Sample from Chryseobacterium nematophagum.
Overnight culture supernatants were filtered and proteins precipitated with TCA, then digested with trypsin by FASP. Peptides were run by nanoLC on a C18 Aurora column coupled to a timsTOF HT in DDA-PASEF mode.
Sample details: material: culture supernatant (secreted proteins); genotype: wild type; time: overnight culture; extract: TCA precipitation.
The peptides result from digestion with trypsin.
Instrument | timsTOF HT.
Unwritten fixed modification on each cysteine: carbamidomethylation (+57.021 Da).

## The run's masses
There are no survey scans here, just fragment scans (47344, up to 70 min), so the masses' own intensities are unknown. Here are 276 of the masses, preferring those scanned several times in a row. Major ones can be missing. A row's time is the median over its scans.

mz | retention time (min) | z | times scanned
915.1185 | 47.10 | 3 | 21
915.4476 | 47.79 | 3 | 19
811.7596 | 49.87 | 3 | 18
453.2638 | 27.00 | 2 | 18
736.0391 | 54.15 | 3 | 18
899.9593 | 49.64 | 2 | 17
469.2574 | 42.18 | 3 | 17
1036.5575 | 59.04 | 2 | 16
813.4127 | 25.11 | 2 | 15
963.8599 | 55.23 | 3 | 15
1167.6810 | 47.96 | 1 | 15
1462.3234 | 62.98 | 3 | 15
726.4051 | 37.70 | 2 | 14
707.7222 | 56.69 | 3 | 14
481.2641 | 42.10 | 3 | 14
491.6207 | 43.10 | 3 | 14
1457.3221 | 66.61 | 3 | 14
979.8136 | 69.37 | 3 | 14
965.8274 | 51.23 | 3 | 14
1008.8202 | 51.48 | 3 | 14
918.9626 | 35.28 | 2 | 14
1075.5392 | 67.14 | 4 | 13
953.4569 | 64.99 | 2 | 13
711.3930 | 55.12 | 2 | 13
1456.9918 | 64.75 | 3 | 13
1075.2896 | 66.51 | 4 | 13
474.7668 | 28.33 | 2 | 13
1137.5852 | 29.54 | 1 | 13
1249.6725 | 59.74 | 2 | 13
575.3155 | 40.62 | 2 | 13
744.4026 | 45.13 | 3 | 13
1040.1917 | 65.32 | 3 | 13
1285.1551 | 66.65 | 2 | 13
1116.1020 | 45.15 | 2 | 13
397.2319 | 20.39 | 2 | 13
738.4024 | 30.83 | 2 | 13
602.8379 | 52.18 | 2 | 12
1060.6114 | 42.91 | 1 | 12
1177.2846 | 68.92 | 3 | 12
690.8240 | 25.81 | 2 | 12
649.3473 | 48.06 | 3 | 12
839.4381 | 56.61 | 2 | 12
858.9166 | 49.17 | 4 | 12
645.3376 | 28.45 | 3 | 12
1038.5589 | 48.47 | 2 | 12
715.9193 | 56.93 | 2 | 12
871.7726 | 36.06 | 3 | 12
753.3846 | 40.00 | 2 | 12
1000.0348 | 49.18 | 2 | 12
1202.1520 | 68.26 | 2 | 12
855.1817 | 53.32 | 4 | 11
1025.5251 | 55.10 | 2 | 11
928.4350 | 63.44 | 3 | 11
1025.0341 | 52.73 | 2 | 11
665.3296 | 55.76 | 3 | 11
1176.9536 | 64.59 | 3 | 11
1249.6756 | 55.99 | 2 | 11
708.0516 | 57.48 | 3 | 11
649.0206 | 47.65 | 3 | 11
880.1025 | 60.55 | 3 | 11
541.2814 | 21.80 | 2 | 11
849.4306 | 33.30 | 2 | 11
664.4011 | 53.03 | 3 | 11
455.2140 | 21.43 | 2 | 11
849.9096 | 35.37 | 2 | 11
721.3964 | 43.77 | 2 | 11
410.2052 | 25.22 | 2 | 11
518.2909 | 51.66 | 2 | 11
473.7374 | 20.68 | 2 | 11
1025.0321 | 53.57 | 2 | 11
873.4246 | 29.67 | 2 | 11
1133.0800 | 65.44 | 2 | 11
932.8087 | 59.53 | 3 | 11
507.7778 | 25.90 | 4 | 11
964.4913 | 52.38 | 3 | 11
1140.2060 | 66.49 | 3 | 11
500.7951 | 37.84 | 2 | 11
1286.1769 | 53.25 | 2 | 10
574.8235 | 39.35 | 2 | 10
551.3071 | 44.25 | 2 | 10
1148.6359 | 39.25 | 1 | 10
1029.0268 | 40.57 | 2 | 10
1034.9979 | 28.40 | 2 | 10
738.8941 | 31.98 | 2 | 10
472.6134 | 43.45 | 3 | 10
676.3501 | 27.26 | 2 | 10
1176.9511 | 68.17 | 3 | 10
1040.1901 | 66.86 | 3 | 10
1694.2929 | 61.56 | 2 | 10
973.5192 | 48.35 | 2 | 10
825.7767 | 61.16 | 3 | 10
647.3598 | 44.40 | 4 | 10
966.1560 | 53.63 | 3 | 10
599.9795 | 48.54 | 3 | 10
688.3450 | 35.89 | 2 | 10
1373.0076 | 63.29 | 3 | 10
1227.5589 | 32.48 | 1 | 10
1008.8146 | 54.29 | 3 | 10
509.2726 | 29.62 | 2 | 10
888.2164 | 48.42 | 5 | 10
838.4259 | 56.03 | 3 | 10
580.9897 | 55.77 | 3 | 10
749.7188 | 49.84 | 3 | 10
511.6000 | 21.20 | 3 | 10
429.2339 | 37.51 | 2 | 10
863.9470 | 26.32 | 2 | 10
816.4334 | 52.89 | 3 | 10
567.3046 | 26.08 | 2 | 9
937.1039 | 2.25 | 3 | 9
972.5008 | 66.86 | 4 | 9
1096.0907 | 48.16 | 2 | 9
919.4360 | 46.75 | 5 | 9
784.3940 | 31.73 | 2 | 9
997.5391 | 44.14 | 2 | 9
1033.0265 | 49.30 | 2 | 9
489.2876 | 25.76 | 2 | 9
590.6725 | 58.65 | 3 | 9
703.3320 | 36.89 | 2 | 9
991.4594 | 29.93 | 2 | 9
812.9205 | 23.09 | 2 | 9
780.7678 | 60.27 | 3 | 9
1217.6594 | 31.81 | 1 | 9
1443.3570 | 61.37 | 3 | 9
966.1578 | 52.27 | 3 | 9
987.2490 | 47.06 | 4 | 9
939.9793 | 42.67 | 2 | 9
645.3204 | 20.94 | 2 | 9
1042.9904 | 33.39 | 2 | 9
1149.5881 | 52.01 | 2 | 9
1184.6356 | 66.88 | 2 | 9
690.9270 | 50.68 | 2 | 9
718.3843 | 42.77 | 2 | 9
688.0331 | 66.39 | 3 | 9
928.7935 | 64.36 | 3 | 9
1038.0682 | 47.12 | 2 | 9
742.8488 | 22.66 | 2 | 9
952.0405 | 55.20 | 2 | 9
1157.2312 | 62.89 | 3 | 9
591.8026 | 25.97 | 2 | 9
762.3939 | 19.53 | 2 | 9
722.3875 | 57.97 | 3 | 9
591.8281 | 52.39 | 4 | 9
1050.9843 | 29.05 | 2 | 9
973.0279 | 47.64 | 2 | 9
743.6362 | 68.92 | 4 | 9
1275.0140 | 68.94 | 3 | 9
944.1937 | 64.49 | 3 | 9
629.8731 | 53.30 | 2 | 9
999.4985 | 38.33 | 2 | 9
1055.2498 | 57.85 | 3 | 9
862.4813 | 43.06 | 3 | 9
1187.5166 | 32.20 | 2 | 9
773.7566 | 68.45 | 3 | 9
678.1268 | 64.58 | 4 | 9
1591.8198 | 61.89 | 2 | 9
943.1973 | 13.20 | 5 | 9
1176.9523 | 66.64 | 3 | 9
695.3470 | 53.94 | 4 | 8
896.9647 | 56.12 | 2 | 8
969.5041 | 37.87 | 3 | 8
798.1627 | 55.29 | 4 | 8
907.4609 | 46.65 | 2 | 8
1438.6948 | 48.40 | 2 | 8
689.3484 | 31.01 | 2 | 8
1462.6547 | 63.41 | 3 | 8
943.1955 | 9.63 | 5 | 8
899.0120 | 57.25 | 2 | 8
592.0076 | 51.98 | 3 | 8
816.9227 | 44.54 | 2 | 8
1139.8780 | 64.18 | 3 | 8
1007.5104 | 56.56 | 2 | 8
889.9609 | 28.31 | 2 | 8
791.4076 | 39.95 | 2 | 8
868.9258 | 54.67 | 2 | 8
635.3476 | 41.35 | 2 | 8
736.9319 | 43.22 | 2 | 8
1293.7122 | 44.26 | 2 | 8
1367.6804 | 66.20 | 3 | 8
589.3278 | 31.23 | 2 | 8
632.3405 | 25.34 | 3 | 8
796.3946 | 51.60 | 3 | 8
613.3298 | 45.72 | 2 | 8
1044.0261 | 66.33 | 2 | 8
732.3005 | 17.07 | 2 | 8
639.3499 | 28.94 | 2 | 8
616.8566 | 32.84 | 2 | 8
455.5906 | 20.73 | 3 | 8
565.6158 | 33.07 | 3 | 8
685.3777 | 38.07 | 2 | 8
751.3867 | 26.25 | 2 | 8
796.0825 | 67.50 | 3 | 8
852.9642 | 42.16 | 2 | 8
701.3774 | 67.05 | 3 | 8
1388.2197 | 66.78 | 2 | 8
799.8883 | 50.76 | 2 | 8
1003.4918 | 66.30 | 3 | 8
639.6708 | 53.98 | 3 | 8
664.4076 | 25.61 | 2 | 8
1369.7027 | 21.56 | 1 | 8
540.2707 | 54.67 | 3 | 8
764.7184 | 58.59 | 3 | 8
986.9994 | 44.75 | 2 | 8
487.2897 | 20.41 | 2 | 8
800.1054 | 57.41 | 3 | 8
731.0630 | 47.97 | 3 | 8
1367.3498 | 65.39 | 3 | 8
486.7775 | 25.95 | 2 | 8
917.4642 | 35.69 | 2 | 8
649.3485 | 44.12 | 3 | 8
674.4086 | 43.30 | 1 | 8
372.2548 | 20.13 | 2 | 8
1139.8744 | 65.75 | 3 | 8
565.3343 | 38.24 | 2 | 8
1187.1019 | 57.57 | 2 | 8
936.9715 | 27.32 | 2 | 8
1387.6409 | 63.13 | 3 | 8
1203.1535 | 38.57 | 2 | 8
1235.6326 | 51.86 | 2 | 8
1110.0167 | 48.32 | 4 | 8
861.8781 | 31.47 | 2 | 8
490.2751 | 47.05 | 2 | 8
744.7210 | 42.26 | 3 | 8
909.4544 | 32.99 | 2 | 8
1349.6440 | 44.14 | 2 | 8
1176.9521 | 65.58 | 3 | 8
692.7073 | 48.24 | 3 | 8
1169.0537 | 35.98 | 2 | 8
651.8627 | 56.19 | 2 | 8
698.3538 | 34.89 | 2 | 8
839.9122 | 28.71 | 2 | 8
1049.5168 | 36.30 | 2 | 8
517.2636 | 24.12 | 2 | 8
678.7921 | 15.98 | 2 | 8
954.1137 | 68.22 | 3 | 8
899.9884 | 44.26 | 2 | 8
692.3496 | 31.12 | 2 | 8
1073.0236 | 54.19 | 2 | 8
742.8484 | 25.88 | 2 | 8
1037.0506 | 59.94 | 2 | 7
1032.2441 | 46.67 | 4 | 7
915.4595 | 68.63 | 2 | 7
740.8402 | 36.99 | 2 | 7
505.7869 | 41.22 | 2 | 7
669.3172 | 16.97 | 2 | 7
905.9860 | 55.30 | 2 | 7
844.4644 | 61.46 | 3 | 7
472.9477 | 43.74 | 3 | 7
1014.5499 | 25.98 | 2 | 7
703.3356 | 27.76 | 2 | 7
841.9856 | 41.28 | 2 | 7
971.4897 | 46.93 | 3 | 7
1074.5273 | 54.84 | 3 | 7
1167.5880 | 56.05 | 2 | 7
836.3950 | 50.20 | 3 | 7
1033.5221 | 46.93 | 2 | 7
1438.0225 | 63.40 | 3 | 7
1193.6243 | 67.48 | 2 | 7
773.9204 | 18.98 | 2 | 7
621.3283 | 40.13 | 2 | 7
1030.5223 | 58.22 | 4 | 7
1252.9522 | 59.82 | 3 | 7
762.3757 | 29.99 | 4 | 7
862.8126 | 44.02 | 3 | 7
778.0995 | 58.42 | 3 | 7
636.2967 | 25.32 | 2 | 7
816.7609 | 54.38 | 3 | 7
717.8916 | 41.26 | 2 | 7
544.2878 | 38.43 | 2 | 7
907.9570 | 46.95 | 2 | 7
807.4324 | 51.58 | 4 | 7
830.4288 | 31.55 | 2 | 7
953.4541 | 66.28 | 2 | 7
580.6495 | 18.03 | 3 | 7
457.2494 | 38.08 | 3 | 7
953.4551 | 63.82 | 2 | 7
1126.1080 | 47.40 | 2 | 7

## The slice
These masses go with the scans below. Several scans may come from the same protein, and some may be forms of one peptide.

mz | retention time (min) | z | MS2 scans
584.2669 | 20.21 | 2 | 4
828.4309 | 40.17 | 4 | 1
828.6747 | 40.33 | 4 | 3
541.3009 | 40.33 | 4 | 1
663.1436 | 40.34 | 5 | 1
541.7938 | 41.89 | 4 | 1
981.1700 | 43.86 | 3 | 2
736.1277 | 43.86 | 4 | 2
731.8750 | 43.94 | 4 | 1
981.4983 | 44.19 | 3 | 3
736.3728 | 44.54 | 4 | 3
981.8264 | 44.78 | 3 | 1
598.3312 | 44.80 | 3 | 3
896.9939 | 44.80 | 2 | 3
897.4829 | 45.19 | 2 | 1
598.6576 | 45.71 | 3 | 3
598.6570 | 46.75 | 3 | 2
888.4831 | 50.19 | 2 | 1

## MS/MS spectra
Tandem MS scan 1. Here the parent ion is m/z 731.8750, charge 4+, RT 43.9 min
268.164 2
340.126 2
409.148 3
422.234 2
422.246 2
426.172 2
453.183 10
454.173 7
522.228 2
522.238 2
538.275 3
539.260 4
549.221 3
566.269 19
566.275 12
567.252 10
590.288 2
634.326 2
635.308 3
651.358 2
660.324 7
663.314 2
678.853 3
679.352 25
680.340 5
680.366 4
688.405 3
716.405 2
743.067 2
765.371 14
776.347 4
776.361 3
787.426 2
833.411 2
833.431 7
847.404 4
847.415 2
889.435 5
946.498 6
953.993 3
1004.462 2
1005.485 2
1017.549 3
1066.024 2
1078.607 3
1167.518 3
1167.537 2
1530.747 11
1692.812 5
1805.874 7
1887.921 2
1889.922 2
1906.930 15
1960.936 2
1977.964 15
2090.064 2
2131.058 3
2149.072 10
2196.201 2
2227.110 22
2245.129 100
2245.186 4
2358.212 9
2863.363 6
Top hit: [-17.0265]-QNNNLIPGIATLYPHKYDIDANNQSK, 0.99
What each peak is: 590.288: y5, 776.347: y7, 889.435: y8, 1004.462: y9, 1167.537: y10, 765.371: y13^2, 1692.812: y14, 1805.874: y15, 1906.930: y16, 1977.964: y17, 2245.129: y20, 2358.212: y21, 340.126: b3, 454.173: b4, 567.252: b5, 680.340: b6, 679.352: b18^3, 1889.922: y16-NH3, 1960.936: y17-NH3, 1066.024: y19-NH3^2, 2227.110: y20-H2O, 663.314: b6-NH3, 426.172: a4, 539.260: a5, 268.164: int. IPG

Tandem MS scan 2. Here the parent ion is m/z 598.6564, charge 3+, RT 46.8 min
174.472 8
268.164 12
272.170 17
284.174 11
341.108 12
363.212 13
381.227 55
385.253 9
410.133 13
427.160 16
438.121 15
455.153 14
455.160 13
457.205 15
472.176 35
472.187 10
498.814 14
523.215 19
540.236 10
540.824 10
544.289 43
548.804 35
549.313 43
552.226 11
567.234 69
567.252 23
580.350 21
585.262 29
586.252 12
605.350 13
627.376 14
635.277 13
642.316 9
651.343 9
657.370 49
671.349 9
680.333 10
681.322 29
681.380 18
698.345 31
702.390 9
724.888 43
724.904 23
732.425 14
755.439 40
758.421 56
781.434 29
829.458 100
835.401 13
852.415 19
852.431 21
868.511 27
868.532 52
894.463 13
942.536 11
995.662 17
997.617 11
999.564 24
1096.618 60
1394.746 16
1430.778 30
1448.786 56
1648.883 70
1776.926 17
Top hit: QN[+0.9840]NNLIPGIATLYPHK, 0.60 / QNN[+0.9840]NLIPGIATLYPHK, 0.30
The doubt is over which residue is modified.
What each peak is under the best match: 284.174: y2, 381.227: y3, 544.289: y4, 657.370: y5, 758.421: y6, 829.458: y7, 942.536: y8, 999.564: y9, 1096.618: y10, 548.804: y10^2, 605.350: y11^2, 472.176: b4, 585.262: b5, 698.345: b6, 852.415: b8, 363.212: y3-H2O, 1648.883: y15-NH3, 341.108: b3-NH3, 455.153: b4-NH3, 567.252: b5-H2O, 680.333: b6-H2O, 681.322: b6-NH3, 835.401: b8-NH3, 268.164: int. IPG, 457.205: int. N[+0.9840]NNL

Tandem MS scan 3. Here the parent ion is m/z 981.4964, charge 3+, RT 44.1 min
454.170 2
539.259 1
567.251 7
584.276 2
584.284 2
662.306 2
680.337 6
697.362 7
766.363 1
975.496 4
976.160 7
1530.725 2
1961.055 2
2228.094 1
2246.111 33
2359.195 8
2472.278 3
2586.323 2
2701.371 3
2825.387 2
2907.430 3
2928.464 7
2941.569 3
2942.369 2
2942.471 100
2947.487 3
Top hit: QNNNLIPGIATLYPHKYDIDANNQ[+0.9840]SK, 0.25 / QNNNLIPGIATLYPHKYDIDANN[+0.9840]QSK, 0.20 / QNNNLIPGIATLYPHKYDIDAN[+0.9840]NQSK, 0.15
The doubt is over which residue is modified.
What each peak is under the best match: 662.306: y6, 1530.725: y13, 2246.111: y20, 2359.195: y21, 2472.278: y22, 2586.323: y23, 584.276: b5, 697.362: b6, 2228.094: y20-H2O, 454.170: b4-NH3, 567.251: b5-NH3, 680.337: b6-NH3, 975.496: prec-H2O^3, 2942.471: prec

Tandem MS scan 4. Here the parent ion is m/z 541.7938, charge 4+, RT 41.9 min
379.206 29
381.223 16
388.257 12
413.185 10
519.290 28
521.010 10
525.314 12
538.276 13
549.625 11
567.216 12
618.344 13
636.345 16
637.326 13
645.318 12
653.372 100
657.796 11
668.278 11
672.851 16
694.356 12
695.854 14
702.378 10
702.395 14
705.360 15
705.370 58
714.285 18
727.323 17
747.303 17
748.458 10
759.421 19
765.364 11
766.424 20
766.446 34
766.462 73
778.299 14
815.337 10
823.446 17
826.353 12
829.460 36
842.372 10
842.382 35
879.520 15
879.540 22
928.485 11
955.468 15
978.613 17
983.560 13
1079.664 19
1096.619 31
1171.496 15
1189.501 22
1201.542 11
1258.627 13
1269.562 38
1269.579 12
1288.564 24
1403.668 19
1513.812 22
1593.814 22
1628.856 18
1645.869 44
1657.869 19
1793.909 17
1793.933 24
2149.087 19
Top hit: no peptide assigned

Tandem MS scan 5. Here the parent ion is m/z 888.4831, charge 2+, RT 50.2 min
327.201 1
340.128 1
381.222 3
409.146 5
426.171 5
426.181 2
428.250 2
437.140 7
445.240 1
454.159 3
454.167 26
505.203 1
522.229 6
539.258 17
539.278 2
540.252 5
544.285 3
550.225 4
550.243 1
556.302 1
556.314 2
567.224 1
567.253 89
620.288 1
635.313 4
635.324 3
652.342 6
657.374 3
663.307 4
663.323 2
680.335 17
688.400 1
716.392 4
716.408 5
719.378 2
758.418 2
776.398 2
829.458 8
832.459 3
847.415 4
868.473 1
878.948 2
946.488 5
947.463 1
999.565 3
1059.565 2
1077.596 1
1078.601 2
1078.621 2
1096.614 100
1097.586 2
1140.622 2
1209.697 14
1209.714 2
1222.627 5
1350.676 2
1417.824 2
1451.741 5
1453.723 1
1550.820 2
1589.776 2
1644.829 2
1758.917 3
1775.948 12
Against scan 1, the neutral mass is about 1148.52 Da lighter. Recurring here: that scan's b3, b4, b5 and b6. Moved by the same mass: that scan's y14 to 544.285 (y4 here), y16 to 758.418 (y6 here), y17 to 829.458 (y7 here), y20 to 1096.614 (y10 here), y21 to 1209.697 (y11 here).
Top hit: [-17.0265]-QNNNLIPGIATLYPHK, 0.99
What each peak is: 381.222: y3, 544.285: y4, 657.374: y5, 758.418: y6, 829.458: y7, 999.565: y9, 1096.614: y10, 1209.697: y11, 340.128: b3, 454.167: b4, 567.253: b5, 680.335: b6, 1078.601: y10-H2O, 437.140: b4-NH3, 550.225: b5-NH3, 663.307: b6-NH3, 426.171: a4, 539.258: a5, 652.342: a6, 1775.948: prec
Apparently also in the isolation window: NLVTGAYLVNITDEAGK (2+), giving 327.201: b3, 428.250: b4, 620.288: y6, 832.459: b8, 847.415: y8, 946.488: y9, 1059.565: y10, 1222.627: y11, 1451.741: y14

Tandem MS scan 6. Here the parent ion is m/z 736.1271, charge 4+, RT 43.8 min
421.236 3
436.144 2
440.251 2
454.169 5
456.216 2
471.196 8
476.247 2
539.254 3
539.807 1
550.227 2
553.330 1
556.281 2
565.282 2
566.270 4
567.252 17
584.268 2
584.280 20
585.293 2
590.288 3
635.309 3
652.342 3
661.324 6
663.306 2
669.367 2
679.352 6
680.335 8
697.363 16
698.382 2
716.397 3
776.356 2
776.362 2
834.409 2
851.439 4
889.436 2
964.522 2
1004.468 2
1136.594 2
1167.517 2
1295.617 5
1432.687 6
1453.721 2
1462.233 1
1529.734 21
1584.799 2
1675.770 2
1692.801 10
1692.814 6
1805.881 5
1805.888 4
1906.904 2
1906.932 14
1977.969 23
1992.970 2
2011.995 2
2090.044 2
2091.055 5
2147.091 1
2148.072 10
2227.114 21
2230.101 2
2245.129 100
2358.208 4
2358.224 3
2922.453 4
Relative to scan 1, the neutral mass is about 17.01 Da heavier. Recurring here: that scan's y8, y9, y14, y15, y16, y17, y20 and y21. Shifted by that mass: scan 1's b6 to 697.363.
Top hit: QNNNLIPGIATLYPHKYDIDANNQSK, 0.99
What each peak is: 476.247: y4, 590.288: y5, 661.324: y6, 776.356: y7, 889.436: y8, 1004.468: y9, 584.268: y10^2, 1295.617: y11, 1432.687: y12, 1529.734: y13, 1692.801: y14, 1805.881: y15, 1906.932: y16, 1977.969: y17, 2091.055: y18, 2148.072: y19, 2245.129: y20, 2358.208: y21, 471.196: b4, 584.280: b5, 697.363: b6, 851.439: b8, 964.522: b9, 1675.770: y14-NH3, 2227.114: y20-H2O, 454.169: b4-NH3, 566.270: b5-H2O, 567.252: b5-NH3, 679.352: b6-H2O, 680.335: b6-NH3, 834.409: b8-NH3, 556.281: a5, 669.367: a6, 440.251: int. PGIAT

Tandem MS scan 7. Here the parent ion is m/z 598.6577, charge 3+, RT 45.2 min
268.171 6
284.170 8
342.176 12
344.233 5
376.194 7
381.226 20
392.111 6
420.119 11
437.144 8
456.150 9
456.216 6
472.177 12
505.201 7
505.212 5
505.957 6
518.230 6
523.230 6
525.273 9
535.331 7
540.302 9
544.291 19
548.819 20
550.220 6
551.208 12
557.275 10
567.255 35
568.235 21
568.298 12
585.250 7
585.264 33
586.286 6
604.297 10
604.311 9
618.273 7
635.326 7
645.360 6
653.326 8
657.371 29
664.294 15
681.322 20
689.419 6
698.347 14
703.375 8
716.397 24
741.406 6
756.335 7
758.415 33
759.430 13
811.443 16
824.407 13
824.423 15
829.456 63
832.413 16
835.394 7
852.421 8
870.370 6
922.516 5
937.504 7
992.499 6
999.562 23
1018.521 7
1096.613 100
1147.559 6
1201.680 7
Top hit: QN[+0.9840]NNLIPGIATLYPHK, 0.40 / QNN[+0.9840]NLIPGIATLYPHK, 0.30 / QNNN[+0.9840]LIPGIATLYPHK, 0.20
The doubt is over which residue is modified.
What each peak is under the best match: 284.170: y2, 381.226: y3, 544.291: y4, 657.371: y5, 758.415: y6, 829.456: y7, 999.562: y9, 1096.613: y10, 548.819: y10^2, 472.177: b4, 585.264: b5, 698.347: b6, 852.421: b8, 824.423: b15^2, 741.406: y6-NH3, 811.443: y7-H2O, 540.302: y10-NH3^2, 567.255: b5-H2O, 568.235: b5-NH3, 681.322: b6-NH3, 835.394: b8-NH3, 1018.521: b10-H2O, 342.176: int. NNL

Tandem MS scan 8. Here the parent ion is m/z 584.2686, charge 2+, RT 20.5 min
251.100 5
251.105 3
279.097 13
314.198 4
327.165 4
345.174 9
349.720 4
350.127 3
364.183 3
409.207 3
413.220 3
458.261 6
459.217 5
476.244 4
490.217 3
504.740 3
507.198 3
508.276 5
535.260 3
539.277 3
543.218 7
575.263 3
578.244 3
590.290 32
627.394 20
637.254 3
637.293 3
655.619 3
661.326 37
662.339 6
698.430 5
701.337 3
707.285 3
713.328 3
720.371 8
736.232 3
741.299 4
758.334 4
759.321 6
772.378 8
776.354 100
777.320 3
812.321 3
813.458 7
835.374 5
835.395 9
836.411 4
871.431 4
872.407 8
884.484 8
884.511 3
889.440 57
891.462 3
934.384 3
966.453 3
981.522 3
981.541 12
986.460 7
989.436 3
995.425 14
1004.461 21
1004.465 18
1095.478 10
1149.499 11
Compared with scan 6, this peptide measures about 1773.96 Da lighter. The peaks in common include scan 6's y4, y5, y6, y7, y8 and y9.
Top hit: YDIDANNQSK, 0.99
What each peak is: 476.244: y4, 590.290: y5, 661.326: y6, 776.354: y7, 889.440: y8, 1004.465: y9, 279.097: b2, 578.244: b5, 934.384: b8, 345.174: y3-NH3, 459.217: y4-NH3, 758.334: y7-H2O, 759.321: y7-NH3, 871.431: y8-H2O, 872.407: y8-NH3, 986.460: y9-H2O, 251.105: a2, 364.183: a3, 575.263: prec-H2O^2

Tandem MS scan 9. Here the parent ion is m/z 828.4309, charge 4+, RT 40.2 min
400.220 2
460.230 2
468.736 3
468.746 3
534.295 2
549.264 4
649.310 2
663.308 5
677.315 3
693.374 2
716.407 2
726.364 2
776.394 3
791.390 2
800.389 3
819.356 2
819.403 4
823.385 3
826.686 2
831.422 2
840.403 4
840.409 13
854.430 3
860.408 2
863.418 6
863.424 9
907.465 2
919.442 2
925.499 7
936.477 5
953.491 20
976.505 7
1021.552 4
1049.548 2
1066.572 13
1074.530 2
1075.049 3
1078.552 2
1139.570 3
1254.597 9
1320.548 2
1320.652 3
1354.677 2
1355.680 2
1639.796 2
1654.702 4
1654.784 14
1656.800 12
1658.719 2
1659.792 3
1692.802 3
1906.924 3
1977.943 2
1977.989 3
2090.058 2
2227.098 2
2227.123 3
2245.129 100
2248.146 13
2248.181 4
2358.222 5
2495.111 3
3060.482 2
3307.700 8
Compared with scan 6, the neutral mass is about 369.22 Da heavier. The peaks in common include that scan's y14, y16, y17, y20 and y21. Moved by the same mass: scan 6's b4 to 840.409 (b7 here), b5 to 953.491 (b8 here), b6 to 1066.572 (b9 here).
Top hit: VNRQNNNLIPGIATLYPHKYDIDANNQSK, 0.90
What each peak is: 1692.802: y14, 1906.924: y16, 1977.989: y17, 1074.530: y19^2, 2245.129: y20, 2358.222: y21, 726.364: b6, 840.409: b7, 953.491: b8, 1066.572: b9, 2227.123: y20-H2O, 823.385: b7-NH3, 936.477: b8-NH3, 468.736: b8-NH3^2, 1049.548: b9-NH3, 3060.482: b27-NH3, 925.499: a8
Apparently also in the isolation window: SNVVDYISLNGTSER (2+), giving 400.220: b4, 549.264: y5, 663.308: y6, 776.394: y7, 791.390: b7, 863.424: y8, 976.505: y9, 1139.570: y10, 1254.597: y11

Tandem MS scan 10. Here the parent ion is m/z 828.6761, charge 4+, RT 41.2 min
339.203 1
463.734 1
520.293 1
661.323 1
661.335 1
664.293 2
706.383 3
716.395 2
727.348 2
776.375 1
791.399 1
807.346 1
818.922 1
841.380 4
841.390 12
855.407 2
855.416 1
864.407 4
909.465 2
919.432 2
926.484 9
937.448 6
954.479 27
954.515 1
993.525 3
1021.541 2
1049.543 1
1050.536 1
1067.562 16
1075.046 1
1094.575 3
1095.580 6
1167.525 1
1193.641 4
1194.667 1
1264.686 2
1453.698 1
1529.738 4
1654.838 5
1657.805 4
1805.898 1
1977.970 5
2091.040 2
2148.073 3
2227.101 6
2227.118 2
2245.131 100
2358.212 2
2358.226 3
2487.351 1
Top hit: VNRQNN[+0.9840]NLIPGIATLYPHKYDIDANNQSK, 0.25 / VNRQ[+0.9840]NNNLIPGIATLYPHKYDIDANNQSK, 0.25 / VN[+0.9840]RQNNNLIPGIATLYPHKYDIDANNQSK, 0.20 / VNRQN[+0.9840]NNLIPGIATLYPHKYDIDANNQSK, 0.20
The doubt is over which residue is modified.
What each peak is under the best match: 661.323: y6, 1167.525: y10, 1529.738: y13, 1805.898: y15, 1977.970: y17, 2091.040: y18, 2148.073: y19, 2245.131: y20, 2358.212: y21, 727.348: b6, 841.390: b7, 954.479: b8, 1067.562: b9, 2227.118: y20-H2O, 937.448: b8-NH3, 1049.543: b9-H2O, 1050.536: b9-NH3, 926.484: a8, 339.203: int. PGIA

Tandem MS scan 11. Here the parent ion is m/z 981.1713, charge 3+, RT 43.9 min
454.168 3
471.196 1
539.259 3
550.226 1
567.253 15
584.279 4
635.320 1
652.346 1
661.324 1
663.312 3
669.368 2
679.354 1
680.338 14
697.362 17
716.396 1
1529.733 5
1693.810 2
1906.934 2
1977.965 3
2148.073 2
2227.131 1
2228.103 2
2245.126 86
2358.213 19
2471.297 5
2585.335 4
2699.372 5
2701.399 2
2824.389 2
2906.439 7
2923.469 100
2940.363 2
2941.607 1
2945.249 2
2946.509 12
Same neutral mass as scan 6, at another charge and at about the same time. The peaks in common include scan 6's b6, y6, y13, y16, y17, y19, y20 and y21.
Top hit: QNNNLIPGIATLYPHKYDIDANNQSK, 0.90
What each peak is: 661.324: y6, 1529.733: y13, 1906.934: y16, 1977.965: y17, 2148.073: y19, 2245.126: y20, 2358.213: y21, 2471.297: y22, 2585.335: y23, 2699.372: y24, 471.196: b4, 584.279: b5, 697.362: b6, 2227.131: y20-H2O, 2228.103: y20-NH3, 454.168: b4-NH3, 567.253: b5-NH3, 679.354: b6-H2O, 680.338: b6-NH3, 669.368: a6

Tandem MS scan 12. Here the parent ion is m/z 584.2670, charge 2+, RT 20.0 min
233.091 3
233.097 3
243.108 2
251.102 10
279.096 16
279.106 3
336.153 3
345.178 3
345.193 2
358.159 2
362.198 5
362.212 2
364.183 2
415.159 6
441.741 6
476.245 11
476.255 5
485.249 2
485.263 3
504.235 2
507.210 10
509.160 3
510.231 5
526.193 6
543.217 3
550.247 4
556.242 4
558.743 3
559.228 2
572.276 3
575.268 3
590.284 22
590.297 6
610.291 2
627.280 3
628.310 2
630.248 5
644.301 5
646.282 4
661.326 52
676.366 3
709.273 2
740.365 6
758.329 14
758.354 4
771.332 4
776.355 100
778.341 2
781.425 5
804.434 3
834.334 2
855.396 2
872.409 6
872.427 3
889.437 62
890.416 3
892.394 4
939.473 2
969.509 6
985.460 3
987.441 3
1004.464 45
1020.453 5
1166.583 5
Same precursor as scan 8 and at about the same time. Recurring here: that scan's b2, y4, y5, y6, y7, y8 and y9.
Top hit: YDIDANNQSK, 0.99
What each peak is: 362.198: y3, 476.245: y4, 590.284: y5, 661.326: y6, 776.355: y7, 889.437: y8, 1004.464: y9, 279.096: b2, 507.210: b4, 345.178: y3-NH3, 572.276: y5-H2O, 644.301: y6-NH3, 758.354: y7-H2O, 872.409: y8-NH3, 987.441: y9-NH3, 251.102: a2, 364.183: a3, 575.268: prec-H2O^2, 243.108: int. NQ, 415.159: int. DANN

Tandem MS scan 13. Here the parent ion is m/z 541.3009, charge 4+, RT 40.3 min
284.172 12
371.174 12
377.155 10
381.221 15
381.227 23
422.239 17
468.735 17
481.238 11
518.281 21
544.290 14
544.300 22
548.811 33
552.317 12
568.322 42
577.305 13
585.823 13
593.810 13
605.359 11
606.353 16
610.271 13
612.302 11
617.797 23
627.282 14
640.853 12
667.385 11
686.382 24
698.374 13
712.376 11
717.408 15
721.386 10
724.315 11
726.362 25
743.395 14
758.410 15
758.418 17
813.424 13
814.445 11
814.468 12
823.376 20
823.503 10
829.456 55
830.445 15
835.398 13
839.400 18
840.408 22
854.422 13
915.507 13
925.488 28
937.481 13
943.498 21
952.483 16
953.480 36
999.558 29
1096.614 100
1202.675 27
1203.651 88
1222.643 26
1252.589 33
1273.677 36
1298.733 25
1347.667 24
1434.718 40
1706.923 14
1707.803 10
Against scan 9, the neutral mass is about 1148.52 Da lighter. Shared peaks include that scan's b6, b7 and b8. Moved by the same mass: scan 9's y14 to 544.290 (y4 here), y16 to 758.418 (y6 here), y17 to 829.456 (y7 here), y20 to 1096.614 (y10 here).
Top hit: VNRQNNNLIPGIATLYPHK, 0.99
What each peak is: 284.172: y2, 381.227: y3, 544.290: y4, 758.418: y6, 829.456: y7, 999.558: y9, 1096.614: y10, 548.811: y10^2, 605.359: y11^2, 726.362: b6, 840.408: b7, 953.480: b8, 823.376: b7-NH3, 468.735: b8-NH3^2, 698.374: a6

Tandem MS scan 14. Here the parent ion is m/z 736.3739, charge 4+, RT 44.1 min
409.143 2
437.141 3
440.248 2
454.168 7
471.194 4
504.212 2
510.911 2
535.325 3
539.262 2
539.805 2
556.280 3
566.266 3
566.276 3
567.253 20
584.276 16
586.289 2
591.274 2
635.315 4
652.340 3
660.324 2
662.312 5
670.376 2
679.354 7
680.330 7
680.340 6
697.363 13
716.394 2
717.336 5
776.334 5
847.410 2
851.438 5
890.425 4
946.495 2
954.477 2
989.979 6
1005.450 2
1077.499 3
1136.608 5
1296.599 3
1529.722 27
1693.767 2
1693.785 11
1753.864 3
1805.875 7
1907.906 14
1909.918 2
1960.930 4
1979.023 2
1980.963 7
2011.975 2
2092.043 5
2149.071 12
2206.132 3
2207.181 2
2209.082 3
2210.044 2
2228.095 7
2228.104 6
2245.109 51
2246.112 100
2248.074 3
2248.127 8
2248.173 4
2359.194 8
Top hit: QNNNLIPGIATLYPHKYDIDANNQ[+0.9840]SK, 0.40 / QNNNLIPGIATLYPHKYDIDANN[+0.9840]QSK, 0.30 / QNNNLIPGIATLYPHKYDIDAN[+0.9840]NQSK, 0.30
The doubt is over which residue is modified.
What each peak is under the best match: 591.274: y5, 662.312: y6, 890.425: y8, 1005.450: y9, 1296.599: y11, 717.336: y12^2, 510.911: y13^3, 1693.785: y14, 1907.906: y16, 989.979: y17^2, 660.324: y17^3, 2092.043: y18, 2149.071: y19, 2246.112: y20, 2359.194: y21, 471.194: b4, 584.276: b5, 697.363: b6, 851.438: b8, 1136.608: b11, 1960.930: y17-H2O, 2228.095: y20-H2O, 454.168: b4-NH3, 566.266: b5-H2O, 567.253: b5-NH3, 679.354: b6-H2O, 680.340: b6-NH3, 440.248: int. PGIAT

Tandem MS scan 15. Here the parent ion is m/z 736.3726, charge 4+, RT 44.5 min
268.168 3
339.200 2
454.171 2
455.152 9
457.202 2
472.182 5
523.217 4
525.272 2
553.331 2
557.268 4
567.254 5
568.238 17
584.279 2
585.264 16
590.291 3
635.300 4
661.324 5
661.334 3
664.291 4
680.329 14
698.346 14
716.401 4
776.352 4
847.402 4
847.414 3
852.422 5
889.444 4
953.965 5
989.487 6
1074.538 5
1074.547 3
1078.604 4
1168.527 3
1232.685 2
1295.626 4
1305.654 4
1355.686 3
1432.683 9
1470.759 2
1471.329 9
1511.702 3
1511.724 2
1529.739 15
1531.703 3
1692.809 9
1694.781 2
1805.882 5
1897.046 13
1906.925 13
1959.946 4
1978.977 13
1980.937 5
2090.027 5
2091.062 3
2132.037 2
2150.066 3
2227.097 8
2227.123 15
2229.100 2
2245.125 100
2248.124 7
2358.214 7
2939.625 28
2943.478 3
Top hit: Q[+0.9840]NNNLIPGIATLYPHKYDIDANNQSK, 0.30 / QNN[+0.9840]NLIPGIATLYPHKYDIDANNQSK, 0.25 / QN[+0.9840]NNLIPGIATLYPHKYDIDANNQSK, 0.20 / QNNN[+0.9840]LIPGIATLYPHKYDIDANNQSK, 0.20
The doubt is over which residue is modified.
What each peak is under the best match: 590.291: y5, 661.324: y6, 776.352: y7, 889.444: y8, 1295.626: y11, 1432.683: y12, 1529.739: y13, 1692.809: y14, 1805.882: y15, 1906.925: y16, 953.965: y16^2, 989.487: y17^2, 2091.062: y18, 1074.538: y19^2, 2245.125: y20, 2358.214: y21, 472.182: b4, 585.264: b5, 698.346: b6, 852.422: b8, 1511.724: y13-H2O, 1959.946: y17-H2O, 2227.123: y20-H2O, 454.171: b4-H2O, 455.152: b4-NH3, 567.254: b5-H2O, 568.238: b5-NH3, 680.329: b6-H2O, 557.268: a5, 268.168: int. IPG, 553.331: int. PGIATL

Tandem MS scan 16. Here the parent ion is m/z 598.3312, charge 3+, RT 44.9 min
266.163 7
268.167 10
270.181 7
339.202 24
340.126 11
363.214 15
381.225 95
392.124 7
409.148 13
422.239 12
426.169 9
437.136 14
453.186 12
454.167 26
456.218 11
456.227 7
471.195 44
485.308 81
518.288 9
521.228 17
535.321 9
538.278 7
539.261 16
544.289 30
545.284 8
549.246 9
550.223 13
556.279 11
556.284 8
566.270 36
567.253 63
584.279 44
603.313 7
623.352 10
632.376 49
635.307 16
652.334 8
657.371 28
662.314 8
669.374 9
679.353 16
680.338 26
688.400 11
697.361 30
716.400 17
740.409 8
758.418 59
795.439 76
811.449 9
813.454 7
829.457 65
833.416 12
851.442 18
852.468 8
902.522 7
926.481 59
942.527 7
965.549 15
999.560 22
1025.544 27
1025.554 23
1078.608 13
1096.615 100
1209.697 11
Against scan 5, the neutral mass is about 17.02 Da heavier. The peaks in common include that scan's y3, y4, y5, y6, y7, y9, y10 and y11. Shifted by that mass: scan 5's b4 to 471.195, b5 to 584.279, b6 to 697.361.
Top hit: QNNNLIPGIATLYPHK, 0.99
What each peak is: 381.225: y3, 544.289: y4, 657.371: y5, 758.418: y6, 829.457: y7, 999.560: y9, 1096.615: y10, 1209.697: y11, 471.195: b4, 584.279: b5, 697.361: b6, 851.442: b8, 266.163: y2-H2O, 363.214: y3-H2O, 740.409: y6-H2O, 811.449: y7-H2O, 1078.608: y10-H2O, 340.126: b3-NH3, 453.186: b4-H2O, 454.167: b4-NH3, 566.270: b5-H2O, 567.253: b5-NH3, 679.353: b6-H2O, 680.338: b6-NH3, 556.284: a5, 268.167: int. IPG, 339.202: int. PGIA, 456.218: int. NNNL
Apparently also in the isolation window: AVVMYFPIQK (2+), giving 270.181: b3, 485.308: y4, 632.376: y5, 795.439: y6, 926.481: y7, 1025.544: y8

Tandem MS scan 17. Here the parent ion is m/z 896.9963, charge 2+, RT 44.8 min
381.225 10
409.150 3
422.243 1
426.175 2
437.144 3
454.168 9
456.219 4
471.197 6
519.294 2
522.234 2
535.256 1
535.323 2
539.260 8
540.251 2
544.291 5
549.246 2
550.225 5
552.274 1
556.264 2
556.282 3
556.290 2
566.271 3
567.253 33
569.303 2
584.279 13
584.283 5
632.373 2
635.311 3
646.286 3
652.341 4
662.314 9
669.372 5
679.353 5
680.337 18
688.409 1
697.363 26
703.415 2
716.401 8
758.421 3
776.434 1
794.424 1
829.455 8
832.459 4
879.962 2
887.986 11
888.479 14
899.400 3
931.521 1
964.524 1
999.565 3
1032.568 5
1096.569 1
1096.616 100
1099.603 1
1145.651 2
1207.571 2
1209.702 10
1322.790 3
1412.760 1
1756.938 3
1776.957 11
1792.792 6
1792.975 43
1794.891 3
Same neutral mass as scan 16, in a different charge state and at about the same time. The peaks in common include scan 16's b6, y3, y4, y6, y7, y9, y10 and y11.
Top hit: QNNNLIPGIATLYPHK, 0.99
What each peak is: 381.225: y3, 544.291: y4, 758.421: y6, 829.455: y7, 999.565: y9, 1096.616: y10, 1209.702: y11, 1322.790: y12, 471.197: b4, 584.279: b5, 697.363: b6, 794.424: b7, 964.524: b9, 1412.760: b13, 454.168: b4-NH3, 566.271: b5-H2O, 567.253: b5-NH3, 679.353: b6-H2O, 680.337: b6-NH3, 556.282: a5, 669.372: a6, 887.986: prec-H2O^2, 888.479: prec-NH3^2, 1792.975: prec, 456.219: int. NNNL

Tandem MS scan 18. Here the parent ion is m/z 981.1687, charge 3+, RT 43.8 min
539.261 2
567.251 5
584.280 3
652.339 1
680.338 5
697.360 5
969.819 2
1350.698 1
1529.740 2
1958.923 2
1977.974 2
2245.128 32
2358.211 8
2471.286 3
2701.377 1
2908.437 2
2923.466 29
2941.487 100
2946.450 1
The same neutral mass as scan 6, at another charge and at about the same time. Shared peaks include that scan's b5, b6, y13, y17, y20 and y21.
Top hit: QNNNLIPGIATLYPHKYDIDANNQSK, 0.60
What each peak is: 1529.740: y13, 1977.974: y17, 2245.128: y20, 2358.211: y21, 2471.286: y22, 584.280: b5, 697.360: b6, 567.251: b5-NH3, 680.338: b6-NH3, 2941.487: prec

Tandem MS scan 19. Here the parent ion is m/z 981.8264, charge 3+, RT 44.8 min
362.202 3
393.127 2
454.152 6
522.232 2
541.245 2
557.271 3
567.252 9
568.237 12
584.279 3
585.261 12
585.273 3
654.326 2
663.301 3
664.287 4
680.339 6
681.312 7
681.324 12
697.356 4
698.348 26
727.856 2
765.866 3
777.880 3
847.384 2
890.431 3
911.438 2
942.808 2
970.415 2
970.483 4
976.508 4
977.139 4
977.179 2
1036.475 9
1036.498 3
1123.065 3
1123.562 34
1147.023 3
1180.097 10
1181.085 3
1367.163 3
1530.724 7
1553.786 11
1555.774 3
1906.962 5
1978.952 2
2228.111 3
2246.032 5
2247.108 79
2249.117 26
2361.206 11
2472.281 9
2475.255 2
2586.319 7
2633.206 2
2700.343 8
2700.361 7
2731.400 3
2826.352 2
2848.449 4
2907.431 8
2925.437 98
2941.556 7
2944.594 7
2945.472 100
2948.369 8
Top hit: QN[+0.9840]NNLIPGIATLYPHKYDIDANN[+0.9840]QSK, 0.20 / QNN[+0.9840]NLIPGIATLYPHKYDIDANN[+0.9840]QSK, 0.15 / QN[+0.9840]NNLIPGIATLYPHKYDIDAN[+0.9840]NQSK, 0.15 / QNN[+0.9840]NLIPGIATLYPHKYDIDAN[+0.9840]NQSK, 0.10
The doubt is over which residue is modified.
What each peak is under the best match: 362.202: y3, 890.431: y8, 1530.724: y13, 765.866: y13^2, 847.384: y14^2, 1978.952: y17, 1123.562: y20^2, 1180.097: y21^2, 2472.281: y22, 2586.319: y23, 2700.361: y24, 585.261: b5, 698.348: b6, 2228.111: y20-H2O, 567.252: b5-H2O, 568.237: b5-NH3, 680.339: b6-H2O, 681.324: b6-NH3, 557.271: a5

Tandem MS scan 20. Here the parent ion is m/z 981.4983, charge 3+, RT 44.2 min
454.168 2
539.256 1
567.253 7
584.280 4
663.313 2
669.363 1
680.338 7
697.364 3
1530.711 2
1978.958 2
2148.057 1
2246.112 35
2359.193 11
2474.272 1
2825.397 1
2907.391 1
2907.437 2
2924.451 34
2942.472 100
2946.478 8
Top hit: QNNNLIPGIATLYPHKYDIDANNQ[+0.9840]SK, 0.20 / QNNNLIPGIATLYPHKYDIDANN[+0.9840]QSK, 0.15 / QNNNLIPGIATLYPHKYDIDAN[+0.9840]NQSK, 0.15
The doubt is over which residue is modified.
What each peak is under the best match: 1530.711: y13, 1978.958: y17, 2246.112: y20, 2359.193: y21, 584.280: b5, 697.364: b6, 454.168: b4-NH3, 567.253: b5-NH3, 680.338: b6-NH3, 2942.472: prec

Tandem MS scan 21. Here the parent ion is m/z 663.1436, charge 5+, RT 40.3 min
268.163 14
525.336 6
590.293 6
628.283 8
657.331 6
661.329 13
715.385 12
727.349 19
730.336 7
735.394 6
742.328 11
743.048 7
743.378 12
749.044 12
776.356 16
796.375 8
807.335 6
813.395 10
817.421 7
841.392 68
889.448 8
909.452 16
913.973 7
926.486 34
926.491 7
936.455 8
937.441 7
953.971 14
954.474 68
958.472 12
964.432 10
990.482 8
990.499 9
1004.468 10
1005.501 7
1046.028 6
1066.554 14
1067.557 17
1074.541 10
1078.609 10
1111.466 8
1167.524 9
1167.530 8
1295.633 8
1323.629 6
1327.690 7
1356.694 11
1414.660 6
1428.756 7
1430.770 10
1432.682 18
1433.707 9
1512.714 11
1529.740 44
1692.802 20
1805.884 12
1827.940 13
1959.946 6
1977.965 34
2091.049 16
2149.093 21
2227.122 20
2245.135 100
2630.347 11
Top hit: VNRQNN[+0.9840]NLIPGIATLYPHKYDIDANNQSK, 0.30 / VNRQ[+0.9840]NNNLIPGIATLYPHKYDIDANNQSK, 0.25 / VNRQN[+0.9840]NNLIPGIATLYPHKYDIDANNQSK, 0.20 / VN[+0.9840]RQNNNLIPGIATLYPHKYDIDANNQSK, 0.20
The doubt is over which residue is modified.
What each peak is under the best match: 590.293: y5, 661.329: y6, 776.356: y7, 889.448: y8, 1004.468: y9, 1167.530: y10, 1295.633: y11, 1432.682: y12, 1529.740: y13, 1692.802: y14, 1805.884: y15, 953.971: y16^2, 1977.965: y17, 2091.049: y18, 1046.028: y18^2, 1074.541: y19^2, 2245.135: y20, 749.044: y20^3, 727.349: b6, 841.392: b7, 954.474: b8, 1067.557: b9, 1414.660: y12-H2O, 1512.714: y13-NH3, 1959.946: y17-H2O, 2227.122: y20-H2O, 936.455: b8-H2O, 937.441: b8-NH3, 813.395: a7, 926.486: a8

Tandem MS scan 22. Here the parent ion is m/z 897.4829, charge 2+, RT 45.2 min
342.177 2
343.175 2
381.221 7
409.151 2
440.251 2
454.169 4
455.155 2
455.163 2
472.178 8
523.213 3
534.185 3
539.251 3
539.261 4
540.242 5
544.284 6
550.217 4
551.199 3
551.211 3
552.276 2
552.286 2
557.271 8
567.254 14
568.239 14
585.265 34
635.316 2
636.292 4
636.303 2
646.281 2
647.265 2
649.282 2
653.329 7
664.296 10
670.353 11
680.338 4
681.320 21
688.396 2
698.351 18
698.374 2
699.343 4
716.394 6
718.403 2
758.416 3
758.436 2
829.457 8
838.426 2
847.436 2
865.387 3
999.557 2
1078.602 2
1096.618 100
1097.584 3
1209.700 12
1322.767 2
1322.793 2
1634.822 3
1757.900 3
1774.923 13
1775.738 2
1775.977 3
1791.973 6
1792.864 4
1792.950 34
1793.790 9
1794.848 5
Top hit: Q[+0.9840]NNNLIPGIATLYPHK, 0.30 / QN[+0.9840]NNLIPGIATLYPHK, 0.25 / QNN[+0.9840]NLIPGIATLYPHK, 0.20 / QNNN[+0.9840]LIPGIATLYPHK, 0.15
The doubt is over which residue is modified.
What each peak is under the best match: 381.221: y3, 544.284: y4, 758.416: y6, 829.457: y7, 999.557: y9, 1096.618: y10, 1209.700: y11, 1322.793: y12, 472.178: b4, 585.265: b5, 698.351: b6, 1078.602: y10-H2O, 454.169: b4-H2O, 455.155: b4-NH3, 567.254: b5-H2O, 568.239: b5-NH3, 680.338: b6-H2O, 681.320: b6-NH3, 557.271: a5, 670.353: a6, 342.177: int. NNL, 440.251: int. PGIAT

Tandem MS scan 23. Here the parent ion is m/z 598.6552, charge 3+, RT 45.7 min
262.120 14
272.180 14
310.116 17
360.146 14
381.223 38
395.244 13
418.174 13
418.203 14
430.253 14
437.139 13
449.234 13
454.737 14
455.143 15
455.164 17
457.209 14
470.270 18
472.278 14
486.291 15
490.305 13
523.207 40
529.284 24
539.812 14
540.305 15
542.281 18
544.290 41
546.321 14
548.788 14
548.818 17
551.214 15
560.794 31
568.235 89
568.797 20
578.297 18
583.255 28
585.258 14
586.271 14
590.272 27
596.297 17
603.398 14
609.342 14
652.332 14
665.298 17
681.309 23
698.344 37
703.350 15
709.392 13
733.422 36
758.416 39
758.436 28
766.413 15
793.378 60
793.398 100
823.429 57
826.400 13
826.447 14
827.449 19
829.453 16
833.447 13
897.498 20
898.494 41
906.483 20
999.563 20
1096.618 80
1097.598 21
Top hit: QN[+0.9840]NNLIPGIATLYPHK, 0.40 / QNN[+0.9840]NLIPGIATLYPHK, 0.35 / QNNN[+0.9840]LIPGIATLYPHK, 0.15
The doubt is over which residue is modified.
What each peak is under the best match: 381.223: y3, 544.290: y4, 758.416: y6, 829.453: y7, 999.563: y9, 1096.618: y10, 548.818: y10^2, 833.447: y15^2, 585.258: b5, 698.344: b6, 539.812: y10-H2O^2, 540.305: y10-NH3^2, 455.143: b4-NH3, 568.235: b5-NH3, 681.309: b6-NH3, 449.234: int. ATLY

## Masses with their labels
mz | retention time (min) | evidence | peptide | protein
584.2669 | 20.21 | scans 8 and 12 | YDIDANNQSK | T9SS C-terminal target domain-containing protein (A0A3M7LEM2)
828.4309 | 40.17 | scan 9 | VNRQNNNLIPGIATLYPHKYDIDANNQSK | T9SS C-terminal target domain-containing protein (A0A3M7LEM2)
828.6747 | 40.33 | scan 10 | VNRQNN[+0.9840]NLIPGIATLYPHKYDIDANNQSK (site uncertain) | T9SS C-terminal target domain-containing protein (A0A3M7LEM2)
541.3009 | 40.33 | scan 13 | VNRQNNNLIPGIATLYPHK | T9SS C-terminal target domain-containing protein (A0A3M7LEM2)
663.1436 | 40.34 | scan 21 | VNRQNN[+0.9840]NLIPGIATLYPHKYDIDANNQSK (site uncertain) | T9SS C-terminal target domain-containing protein (A0A3M7LEM2)
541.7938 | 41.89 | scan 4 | unassigned | -
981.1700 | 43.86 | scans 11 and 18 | QNNNLIPGIATLYPHKYDIDANNQSK | T9SS C-terminal target domain-containing protein (A0A3M7LEM2)
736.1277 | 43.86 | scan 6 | QNNNLIPGIATLYPHKYDIDANNQSK | T9SS C-terminal target domain-containing protein (A0A3M7LEM2)
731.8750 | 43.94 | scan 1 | [-17.0265]-QNNNLIPGIATLYPHKYDIDANNQSK | T9SS C-terminal target domain-containing protein (A0A3M7LEM2)
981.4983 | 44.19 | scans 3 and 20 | QNNNLIPGIATLYPHKYDIDANNQ[+0.9840]SK (only a guess) | T9SS C-terminal target domain-containing protein (A0A3M7LEM2), if the peptide is right
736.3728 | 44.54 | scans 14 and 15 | QNNNLIPGIATLYPHKYDIDANNQ[+0.9840]SK (site uncertain) | T9SS C-terminal target domain-containing protein (A0A3M7LEM2)
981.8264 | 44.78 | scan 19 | QN[+0.9840]NNLIPGIATLYPHKYDIDANN[+0.9840]QSK (only a guess) | T9SS C-terminal target domain-containing protein (A0A3M7LEM2), if the peptide is right
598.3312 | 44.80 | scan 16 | QNNNLIPGIATLYPHK | T9SS C-terminal target domain-containing protein (A0A3M7LEM2)
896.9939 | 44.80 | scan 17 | QNNNLIPGIATLYPHK | T9SS C-terminal target domain-containing protein (A0A3M7LEM2)
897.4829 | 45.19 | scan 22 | Q[+0.9840]NNNLIPGIATLYPHK (site uncertain) | T9SS C-terminal target domain-containing protein (A0A3M7LEM2)
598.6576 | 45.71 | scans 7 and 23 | QN[+0.9840]NNLIPGIATLYPHK (site uncertain) | T9SS C-terminal target domain-containing protein (A0A3M7LEM2)
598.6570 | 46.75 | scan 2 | QN[+0.9840]NNLIPGIATLYPHK (site uncertain) | T9SS C-terminal target domain-containing protein (A0A3M7LEM2)
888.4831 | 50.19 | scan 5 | [-17.0265]-QNNNLIPGIATLYPHK | T9SS C-terminal target domain-containing protein (A0A3M7LEM2)

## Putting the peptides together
- Scans 1, 2, 5, 6, 7, 8, 9, 10, 11, 12, 13, 14, 15, 16, 17, 21, 22 and 23: 5 peptides of T9SS C-terminal target domain-containing protein (D1632_04235, A0A3M7LEM2). These scans cover residues 183-211 of its 322 residues. Scans 3, 18, 19 and 20 may belong here too.